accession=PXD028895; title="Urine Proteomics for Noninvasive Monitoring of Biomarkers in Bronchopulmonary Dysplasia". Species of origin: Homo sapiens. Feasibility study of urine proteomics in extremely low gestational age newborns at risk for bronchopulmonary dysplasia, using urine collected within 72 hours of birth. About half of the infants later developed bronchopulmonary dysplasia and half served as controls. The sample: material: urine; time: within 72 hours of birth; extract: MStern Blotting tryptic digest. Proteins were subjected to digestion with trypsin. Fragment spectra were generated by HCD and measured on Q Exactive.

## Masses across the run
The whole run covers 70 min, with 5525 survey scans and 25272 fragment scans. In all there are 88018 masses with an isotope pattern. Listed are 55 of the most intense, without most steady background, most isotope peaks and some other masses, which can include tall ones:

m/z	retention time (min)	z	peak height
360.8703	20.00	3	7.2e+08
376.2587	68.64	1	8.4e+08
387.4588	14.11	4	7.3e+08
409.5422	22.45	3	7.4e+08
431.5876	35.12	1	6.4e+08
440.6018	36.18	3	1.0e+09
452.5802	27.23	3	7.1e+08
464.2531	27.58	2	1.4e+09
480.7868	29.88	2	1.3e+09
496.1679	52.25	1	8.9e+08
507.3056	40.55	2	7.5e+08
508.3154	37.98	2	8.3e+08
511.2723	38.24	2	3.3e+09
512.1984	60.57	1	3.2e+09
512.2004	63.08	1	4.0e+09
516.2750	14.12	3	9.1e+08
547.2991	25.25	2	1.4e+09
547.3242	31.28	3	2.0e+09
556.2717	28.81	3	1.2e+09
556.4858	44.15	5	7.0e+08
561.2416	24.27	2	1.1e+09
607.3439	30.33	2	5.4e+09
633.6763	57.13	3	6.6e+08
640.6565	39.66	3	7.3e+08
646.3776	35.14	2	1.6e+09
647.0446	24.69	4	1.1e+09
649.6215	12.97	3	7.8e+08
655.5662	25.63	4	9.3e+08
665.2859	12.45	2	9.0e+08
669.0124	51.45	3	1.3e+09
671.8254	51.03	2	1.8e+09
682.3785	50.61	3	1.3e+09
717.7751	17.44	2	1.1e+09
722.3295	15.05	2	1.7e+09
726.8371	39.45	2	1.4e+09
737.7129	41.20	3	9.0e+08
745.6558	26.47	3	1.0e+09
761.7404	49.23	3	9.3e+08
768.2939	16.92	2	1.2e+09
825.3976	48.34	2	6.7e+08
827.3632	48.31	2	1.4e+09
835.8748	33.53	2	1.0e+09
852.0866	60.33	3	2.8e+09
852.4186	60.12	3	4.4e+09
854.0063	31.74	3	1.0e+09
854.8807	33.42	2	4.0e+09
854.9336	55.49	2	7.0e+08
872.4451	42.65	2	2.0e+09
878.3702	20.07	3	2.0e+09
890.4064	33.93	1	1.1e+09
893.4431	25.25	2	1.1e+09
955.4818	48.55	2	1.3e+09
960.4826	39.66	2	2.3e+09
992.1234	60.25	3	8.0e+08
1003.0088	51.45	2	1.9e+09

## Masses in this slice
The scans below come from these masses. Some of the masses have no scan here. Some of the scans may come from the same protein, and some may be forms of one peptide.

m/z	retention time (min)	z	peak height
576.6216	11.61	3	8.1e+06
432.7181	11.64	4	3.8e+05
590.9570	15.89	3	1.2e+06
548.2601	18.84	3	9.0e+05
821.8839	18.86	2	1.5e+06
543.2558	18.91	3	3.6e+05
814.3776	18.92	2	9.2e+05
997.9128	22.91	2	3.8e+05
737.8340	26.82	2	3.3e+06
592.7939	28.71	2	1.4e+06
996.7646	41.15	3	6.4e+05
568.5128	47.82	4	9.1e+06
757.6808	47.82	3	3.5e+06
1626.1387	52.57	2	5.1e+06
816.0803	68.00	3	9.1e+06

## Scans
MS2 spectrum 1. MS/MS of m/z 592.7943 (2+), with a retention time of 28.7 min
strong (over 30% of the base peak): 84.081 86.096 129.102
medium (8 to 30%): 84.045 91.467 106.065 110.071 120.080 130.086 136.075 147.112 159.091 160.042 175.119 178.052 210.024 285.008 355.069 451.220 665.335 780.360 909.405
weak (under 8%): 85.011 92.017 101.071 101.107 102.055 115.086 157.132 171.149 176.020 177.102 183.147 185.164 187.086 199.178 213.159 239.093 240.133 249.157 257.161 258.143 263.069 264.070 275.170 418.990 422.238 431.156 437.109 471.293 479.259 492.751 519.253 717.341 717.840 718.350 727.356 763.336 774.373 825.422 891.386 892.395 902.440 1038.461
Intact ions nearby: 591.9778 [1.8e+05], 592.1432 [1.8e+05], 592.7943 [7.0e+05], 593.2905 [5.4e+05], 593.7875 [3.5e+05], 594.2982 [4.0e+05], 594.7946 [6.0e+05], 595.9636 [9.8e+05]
Peptide: FKEDWGFQK - fairly high, 90%
Ions assigned: 84.045: immonium E-H2O | 84.081: immonium K-NH3 | 101.071: immonium Q | 101.107: immonium K | 102.055: immonium E | 120.080: immonium F | 129.102: y1-H2O | 130.086: y1-NH3 | 147.112: y1 | 159.091: immonium W | 240.133: y4 2+ | 257.161: y2-H2O | 258.143: y2-NH3 | 275.170: y2 | 422.238: y3 | 431.156: int(EDW) | 479.259: y4 | 519.253: y8 2+ | 665.335: y5 | 763.336: b6 | 780.360: y6 | 892.395: b7-H2O | 909.405: y7 | 1038.461: b8

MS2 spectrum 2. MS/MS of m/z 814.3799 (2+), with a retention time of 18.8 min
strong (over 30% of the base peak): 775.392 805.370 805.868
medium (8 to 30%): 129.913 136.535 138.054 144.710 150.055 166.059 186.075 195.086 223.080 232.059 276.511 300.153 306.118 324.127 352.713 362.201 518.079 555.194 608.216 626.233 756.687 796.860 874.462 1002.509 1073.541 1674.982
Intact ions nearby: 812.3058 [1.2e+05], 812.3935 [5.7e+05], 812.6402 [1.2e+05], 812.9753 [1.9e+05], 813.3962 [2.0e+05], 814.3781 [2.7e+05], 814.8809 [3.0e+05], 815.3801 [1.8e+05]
Peptide: [Formyl]-HGTC[Carbamidomethyl]AAQVDALNSQK - fairly high, 85% / none of these - very low, 15%
Ions assigned: 166.059: b1 | 195.086: a2 | 223.080: b2 | 300.153: int(DAL) | 306.118: b3-H2O | 324.127: b3 | 362.201: y3 | 555.194: b5 | 608.216: b6-H2O | 626.233: b6 | 775.392: y7 | 805.370: parent-H2O 2+ | 805.868: parent-NH3 2+ | 874.462: y8 | 1002.509: y9 | 1073.541: y10

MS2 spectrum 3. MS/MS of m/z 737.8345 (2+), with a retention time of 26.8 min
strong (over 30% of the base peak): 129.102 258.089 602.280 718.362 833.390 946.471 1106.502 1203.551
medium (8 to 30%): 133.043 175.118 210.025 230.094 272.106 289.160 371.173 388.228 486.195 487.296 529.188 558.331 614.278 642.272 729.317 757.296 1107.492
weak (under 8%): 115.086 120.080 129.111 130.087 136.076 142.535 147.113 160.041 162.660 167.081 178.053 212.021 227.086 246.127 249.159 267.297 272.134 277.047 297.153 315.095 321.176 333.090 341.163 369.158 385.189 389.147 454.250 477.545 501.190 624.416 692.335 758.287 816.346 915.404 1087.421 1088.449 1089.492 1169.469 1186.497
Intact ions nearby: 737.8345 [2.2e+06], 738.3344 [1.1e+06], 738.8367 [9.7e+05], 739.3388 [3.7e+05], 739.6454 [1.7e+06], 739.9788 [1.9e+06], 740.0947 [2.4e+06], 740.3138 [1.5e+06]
Peptide: C[Pyro-carbamidomethyl]KPC[Carbamidomethyl]LDC[Carbamidomethyl]AVVNR - medium, 75% / none of these - very low, 25%
Ions assigned: 133.043: immonium C(cam) | 175.118: y1 | 230.094: int(PC[Carbamidomethyl]-CO) | 258.089: int(PC[Carbamidomethyl]) | 272.106: b2 | 272.134: y2-NH3 | 289.160: y2 | 341.163: a3 | 369.158: b3 | 371.173: int(PC[Carbamidomethyl]L) | 388.228: y3 | 389.147: int(C[Carbamidomethyl]LD) | 486.195: int(PC[Carbamidomethyl]LD) | 487.296: y4 | 501.190: a4 | 529.188: b4 | 558.331: y5 | 602.280: y10 2+ | 614.278: a5 | 642.272: b5 | 718.362: y6 | 729.317: parent-NH3 2+ | 757.296: b6 | 833.390: y7 | 946.471: y8 | 1087.421: b9 | 1106.502: y9 | 1169.469: b10-NH3 | 1186.497: b10 | 1203.551: y10

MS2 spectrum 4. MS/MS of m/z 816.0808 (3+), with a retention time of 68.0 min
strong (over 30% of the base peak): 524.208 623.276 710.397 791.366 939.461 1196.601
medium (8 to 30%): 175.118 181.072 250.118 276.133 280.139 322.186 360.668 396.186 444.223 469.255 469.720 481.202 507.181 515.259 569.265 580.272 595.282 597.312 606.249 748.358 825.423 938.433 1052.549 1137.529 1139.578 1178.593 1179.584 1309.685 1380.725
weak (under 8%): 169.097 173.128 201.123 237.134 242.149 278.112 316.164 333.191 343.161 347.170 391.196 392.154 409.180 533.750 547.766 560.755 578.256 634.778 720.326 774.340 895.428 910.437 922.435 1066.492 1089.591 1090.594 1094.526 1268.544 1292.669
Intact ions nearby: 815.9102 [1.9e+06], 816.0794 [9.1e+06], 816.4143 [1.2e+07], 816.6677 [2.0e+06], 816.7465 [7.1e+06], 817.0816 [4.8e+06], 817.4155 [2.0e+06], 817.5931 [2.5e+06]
Peptide: [Carbamyl]-HVEDVPAFQALGSLNDLQFFR - fairly high, 90%
Ions assigned: 169.097: int(PA) | 173.128: int(SL-CO) | 175.118: y1 | 181.072: b1 | 201.123: int(SL) | 242.149: int(LQ) | 276.133: int(FQ) | 280.139: b2 | 316.164: int(PAF) | 322.186: y2 | 343.161: int(LND) | 347.170: int(AFQ) | 360.668: b6 2+ | 396.186: b7 2+ | 409.180: b3 | 444.223: int(PAFQ) | 469.255: y3 | 469.720: b8 2+ | 515.259: int(PAFQA) | 524.208: b4 | 533.750: b9 2+ | 560.755: b10-NH3 2+ | 569.265: b10 2+ | 595.282: a5 | 597.312: y4 | 623.276: b5 | 710.397: y5 | 720.326: b6 | 791.366: b7 | 825.423: y6 | 910.437: a8 | 922.435: y7-NH3 | 938.433: b8 | 939.461: y7 | 1052.549: y8 | 1066.492: b9 | 1137.529: b10 | 1139.578: y9 | 1178.593: y10-H2O | 1179.584: y10-NH3 | 1196.601: y10 | 1292.669: y11-NH3 | 1309.685: y11 | 1380.725: y12

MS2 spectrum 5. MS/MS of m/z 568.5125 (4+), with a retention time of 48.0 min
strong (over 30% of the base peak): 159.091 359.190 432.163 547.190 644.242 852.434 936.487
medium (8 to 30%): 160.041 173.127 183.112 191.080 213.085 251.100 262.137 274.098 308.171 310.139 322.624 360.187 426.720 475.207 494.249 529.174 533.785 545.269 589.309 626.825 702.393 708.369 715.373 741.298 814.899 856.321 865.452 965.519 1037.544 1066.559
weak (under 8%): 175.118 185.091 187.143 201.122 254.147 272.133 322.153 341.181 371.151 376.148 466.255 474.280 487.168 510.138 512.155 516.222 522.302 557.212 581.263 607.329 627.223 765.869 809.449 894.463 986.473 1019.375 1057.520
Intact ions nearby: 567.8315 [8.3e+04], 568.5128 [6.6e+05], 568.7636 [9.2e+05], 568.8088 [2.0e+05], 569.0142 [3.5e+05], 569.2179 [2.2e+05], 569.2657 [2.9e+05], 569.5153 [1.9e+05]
Peptide: DC[Carbamidomethyl]RDPPDYWTIHGLWPDK - high, 99%
Ions assigned: 159.091: immonium W | 185.091: int(DP-CO) | 213.085: int(DP) | 262.137: y2 | 272.133: int(RD) | 274.098: b4 2+ | 308.171: int(IHG) | 310.139: int(DPP) | 322.624: b5 2+ | 341.181: y3-H2O | 359.190: y3 | 371.151: b6 2+ | 376.148: int(PDY) | 426.720: y7 2+ | 432.163: b3 | 494.249: int(HGLW) | 529.174: b4-H2O | 533.785: y9 2+ | 545.269: y4 | 547.190: b4 | 626.825: y10 2+ | 644.242: b5 | 715.373: y6 | 741.298: b6 | 765.869: y12 2+ | 852.434: y7 | 856.321: b7 | 965.519: y8 | 1019.375: b8 | 1066.559: y9

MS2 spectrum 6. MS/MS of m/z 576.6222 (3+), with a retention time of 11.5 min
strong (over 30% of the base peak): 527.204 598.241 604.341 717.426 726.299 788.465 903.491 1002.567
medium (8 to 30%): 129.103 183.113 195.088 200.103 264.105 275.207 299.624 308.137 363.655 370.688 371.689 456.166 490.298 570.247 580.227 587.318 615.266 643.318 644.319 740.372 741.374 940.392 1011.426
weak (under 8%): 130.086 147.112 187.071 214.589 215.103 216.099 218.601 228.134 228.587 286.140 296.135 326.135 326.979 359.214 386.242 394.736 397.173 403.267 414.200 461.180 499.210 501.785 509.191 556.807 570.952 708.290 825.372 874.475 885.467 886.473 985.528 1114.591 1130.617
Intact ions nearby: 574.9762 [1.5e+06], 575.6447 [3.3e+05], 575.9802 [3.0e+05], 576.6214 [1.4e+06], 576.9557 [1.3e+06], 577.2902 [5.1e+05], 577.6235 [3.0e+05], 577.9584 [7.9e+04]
Peptide: HGTC[Carbamidomethyl]AAQVDALNSQKK - high, 99%
Ions assigned: 129.103: y1-H2O | 130.086: y1-NH3 | 147.112: y1 | 187.071: int(DA) | 195.088: b2 | 200.103: int(AQ) | 215.103: int(VD) | 216.099: int(SQ) | 228.134: int(QV) | 228.587: b4 2+ | 264.105: b5 2+ | 275.207: y2 | 286.140: int(VDA) | 296.135: b3 | 299.624: b6 2+ | 359.214: y6 2+ | 363.655: b7 2+ | 386.242: y3-NH3 | 394.736: y7 2+ | 403.267: y3 | 414.200: int(AQVD) | 456.166: b4 | 490.298: y4 | 499.210: a5 | 501.785: y9 2+ | 509.191: b5-H2O | 527.204: b5 | 556.807: y10-H2O 2+ | 570.247: a6 | 570.952: parent-NH3 3+ | 580.227: b6-H2O | 587.318: y5-NH3 | 598.241: b6 | 604.341: y5 | 708.290: b7-H2O | 717.426: y6 | 726.299: b7 | 788.465: y7 | 825.372: b8 | 903.491: y8 | 940.392: b9 | 985.528: y9-NH3 | 1002.567: y9 | 1011.426: b10 | 1130.617: y10

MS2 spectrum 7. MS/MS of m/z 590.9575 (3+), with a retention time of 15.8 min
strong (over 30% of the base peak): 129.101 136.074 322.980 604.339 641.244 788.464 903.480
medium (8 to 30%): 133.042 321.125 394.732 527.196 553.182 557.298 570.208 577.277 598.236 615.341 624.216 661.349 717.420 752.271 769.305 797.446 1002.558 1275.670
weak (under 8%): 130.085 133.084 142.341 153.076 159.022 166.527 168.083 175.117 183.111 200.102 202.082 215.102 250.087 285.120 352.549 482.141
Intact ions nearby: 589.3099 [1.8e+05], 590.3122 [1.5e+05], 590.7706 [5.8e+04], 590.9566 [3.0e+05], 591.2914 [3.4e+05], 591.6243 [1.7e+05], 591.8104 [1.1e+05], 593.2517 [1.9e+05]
Against scan 6, the neutral mass is about 43.01 Da heavier. The peaks in common include scan 6's y5, y6, y7, y7 2+, y8 and y9. Shifted by that mass, divided by the ion's charge: that scan's b4 2+ to 250.087, b5 to 570.208, b6 to 641.244, b6 2+ to 321.125, b7 to 769.305.
Peptide: [Carbamyl]-HGTC[Carbamidomethyl]AAQVDALNSQKK - fairly high, 85% / none of these - very low, 15%
Ions assigned: 129.101: y1-H2O | 130.085: y1-NH3 | 133.042: immonium C(cam) | 153.076: a1 | 200.102: int(AQ) | 202.082: int(NS) | 215.102: int(VD) | 250.087: b4 2+ | 321.125: b6 2+ | 394.732: y7 2+ | 557.298: y10-NH3 2+ | 570.208: b5 | 604.339: y5 | 641.244: b6 | 717.420: y6 | 752.271: b7-NH3 | 769.305: b7 | 788.464: y7 | 903.480: y8 | 1002.558: y9

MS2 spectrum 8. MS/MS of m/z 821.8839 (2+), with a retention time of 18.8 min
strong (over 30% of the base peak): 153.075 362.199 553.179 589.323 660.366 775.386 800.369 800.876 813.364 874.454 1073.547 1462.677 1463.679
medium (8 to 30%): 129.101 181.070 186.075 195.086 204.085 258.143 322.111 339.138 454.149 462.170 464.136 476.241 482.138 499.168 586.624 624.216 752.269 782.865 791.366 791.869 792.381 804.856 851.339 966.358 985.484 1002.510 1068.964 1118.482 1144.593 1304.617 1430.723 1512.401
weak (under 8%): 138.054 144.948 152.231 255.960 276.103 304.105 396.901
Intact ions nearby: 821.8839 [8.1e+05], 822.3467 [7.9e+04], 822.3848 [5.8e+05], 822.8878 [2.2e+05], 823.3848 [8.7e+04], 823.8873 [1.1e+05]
Compared with scan 7, this peptide measures about 128.10 Da lighter. Moved by the same mass: scan 7's y5 to 476.241 (y4 here), y6 to 589.323 (y5 here), y7 to 660.366 (y6 here), y8 to 775.386 (y7 here), y9 to 874.454 (y8 here).
Peptide: [Carbamyl]-HGTC[Carbamidomethyl]AAQVDALNSQK - fairly high, 90%
Ions assigned: 129.101: y1-H2O | 153.075: a1 | 181.070: b1 | 258.143: y2-NH3 | 339.138: b3 | 362.199: y3 | 476.241: y4 | 499.168: b4 | 589.323: y5 | 660.366: y6 | 752.269: b7-NH3 | 775.386: y7 | 813.364: parent-NH3 2+ | 851.339: b8-NH3 | 874.454: y8 | 966.358: b9-NH3 | 985.484: y9-NH3 | 1002.510: y9 | 1073.547: y10 | 1144.593: y11 | 1304.617: y12 | 1462.677: y14 | 1463.679: y14 iso1

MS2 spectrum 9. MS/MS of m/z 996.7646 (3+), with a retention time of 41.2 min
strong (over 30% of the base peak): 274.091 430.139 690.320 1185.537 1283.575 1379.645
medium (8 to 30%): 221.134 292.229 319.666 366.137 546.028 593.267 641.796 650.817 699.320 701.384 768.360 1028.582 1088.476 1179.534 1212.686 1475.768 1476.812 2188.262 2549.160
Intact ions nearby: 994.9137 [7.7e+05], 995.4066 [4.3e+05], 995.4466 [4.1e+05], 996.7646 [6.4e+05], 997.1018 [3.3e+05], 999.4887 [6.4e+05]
Peptide: LVGFQDMEC[Carbamidomethyl]VPC[Carbamidomethyl]GDPPPPYEPHC[Carbamidomethyl]ASK at M+1 - low, 55% / none of these - low, 45%
Ions assigned: 430.139: int(PC[Carbamidomethyl]GD) | 593.267: y10 2+ | 641.796: y11 2+ | 690.320: y12 2+ | 699.320: y6 | 1088.476: y9 | 1179.534: b10 | 1185.537: y10 | 1379.645: y12

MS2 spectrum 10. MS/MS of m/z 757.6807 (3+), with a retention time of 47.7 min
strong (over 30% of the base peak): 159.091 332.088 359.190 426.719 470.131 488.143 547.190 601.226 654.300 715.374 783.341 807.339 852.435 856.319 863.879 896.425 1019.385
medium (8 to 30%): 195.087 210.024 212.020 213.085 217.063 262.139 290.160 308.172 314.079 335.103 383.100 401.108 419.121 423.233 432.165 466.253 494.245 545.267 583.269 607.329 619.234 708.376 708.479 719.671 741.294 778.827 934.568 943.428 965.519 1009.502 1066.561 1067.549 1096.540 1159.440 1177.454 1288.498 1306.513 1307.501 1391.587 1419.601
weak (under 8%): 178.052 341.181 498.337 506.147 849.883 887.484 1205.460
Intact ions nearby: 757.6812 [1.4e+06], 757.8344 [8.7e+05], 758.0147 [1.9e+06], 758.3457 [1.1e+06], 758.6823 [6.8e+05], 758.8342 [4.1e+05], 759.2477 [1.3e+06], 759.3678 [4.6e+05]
The same neutral mass as scan 5, at another charge and at about the same time. Recurring here: scan 5's y2, y3, y4, y6, y7, y7 2+, y8 and y9.
Peptide: DC[Carbamidomethyl]RDPPDYWTIHGLWPDK - high, 99%
Ions assigned: 159.091: immonium W | 195.087: int(HG) | 213.085: int(DP) | 262.139: y2 | 308.172: int(IHG) | 341.181: y3-H2O | 359.190: y3 | 426.719: y7 2+ | 432.165: b3 | 494.245: int(HGLW) | 545.267: y4 | 547.190: b4 | 715.374: y6 | 741.294: b6 | 778.827: b12 2+ | 807.339: b13 2+ | 852.435: y7 | 856.319: b7 | 863.879: b14 2+ | 965.519: y8 | 1019.385: b8 | 1066.561: y9 | 1205.460: b9 | 1288.498: b10-H2O | 1306.513: b10 | 1419.601: b11

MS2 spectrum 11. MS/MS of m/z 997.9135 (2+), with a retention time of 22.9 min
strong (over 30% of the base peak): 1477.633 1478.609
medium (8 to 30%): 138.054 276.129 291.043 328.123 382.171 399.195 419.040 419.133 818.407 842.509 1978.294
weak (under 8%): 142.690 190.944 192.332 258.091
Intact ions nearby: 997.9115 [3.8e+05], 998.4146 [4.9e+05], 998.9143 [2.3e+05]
Peptide: SGNC[Carbamidomethyl]VPC[Carbamidomethyl]NQC[Carbamidomethyl]GPGMELSK - low, 60% / none of these - low, 40%
Ions assigned: 419.133: b4 | 818.407: y8 | 1477.633: y13

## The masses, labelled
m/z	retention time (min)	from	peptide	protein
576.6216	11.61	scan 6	HGTC[Carbamidomethyl]AAQVDALNSQKK	RNASET2
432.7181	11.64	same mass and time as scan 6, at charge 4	HGTC[Carbamidomethyl]AAQVDALNSQKK	RNASET2
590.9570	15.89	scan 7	[Carbamyl]-HGTC[Carbamidomethyl]AAQVDALNSQKK	RNASET2
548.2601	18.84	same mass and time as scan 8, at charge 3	[Carbamyl]-HGTC[Carbamidomethyl]AAQVDALNSQK	RNASET2
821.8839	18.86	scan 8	[Carbamyl]-HGTC[Carbamidomethyl]AAQVDALNSQK	RNASET2
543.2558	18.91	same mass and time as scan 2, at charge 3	[Formyl]-HGTC[Carbamidomethyl]AAQVDALNSQK	RNASET2
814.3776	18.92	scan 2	[Formyl]-HGTC[Carbamidomethyl]AAQVDALNSQK	RNASET2
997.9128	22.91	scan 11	SGNC[Carbamidomethyl]VPC[Carbamidomethyl]NQC[Carbamidomethyl]GPGMELSK (uncertain)	TNFRSF19, if the peptide is right
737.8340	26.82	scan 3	C[Pyro-carbamidomethyl]KPC[Carbamidomethyl]LDC[Carbamidomethyl]AVVNR (uncertain)	TNFRSF19, if the peptide is right
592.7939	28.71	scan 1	FKEDWGFQK	TNFRSF19
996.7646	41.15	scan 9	LVGFQDMEC[Carbamidomethyl]VPC[Carbamidomethyl]GDPPPPYEPHC[Carbamidomethyl]ASK at M+1 (uncertain)	TNFRSF19, if the peptide is right
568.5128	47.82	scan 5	DC[Carbamidomethyl]RDPPDYWTIHGLWPDK	RNASET2
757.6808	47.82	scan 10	DC[Carbamidomethyl]RDPPDYWTIHGLWPDK	RNASET2
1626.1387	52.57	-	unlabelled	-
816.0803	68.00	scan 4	[Carbamyl]-HVEDVPAFQALGSLNDLQFFR	AZGP1

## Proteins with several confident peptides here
- Scans 2, 5, 6, 7, 8 and 10: 3 peptides of Ribonuclease T2 (RNASET2, O00584). These scans cover residues 54-71 and 118-133 of its 256 residues.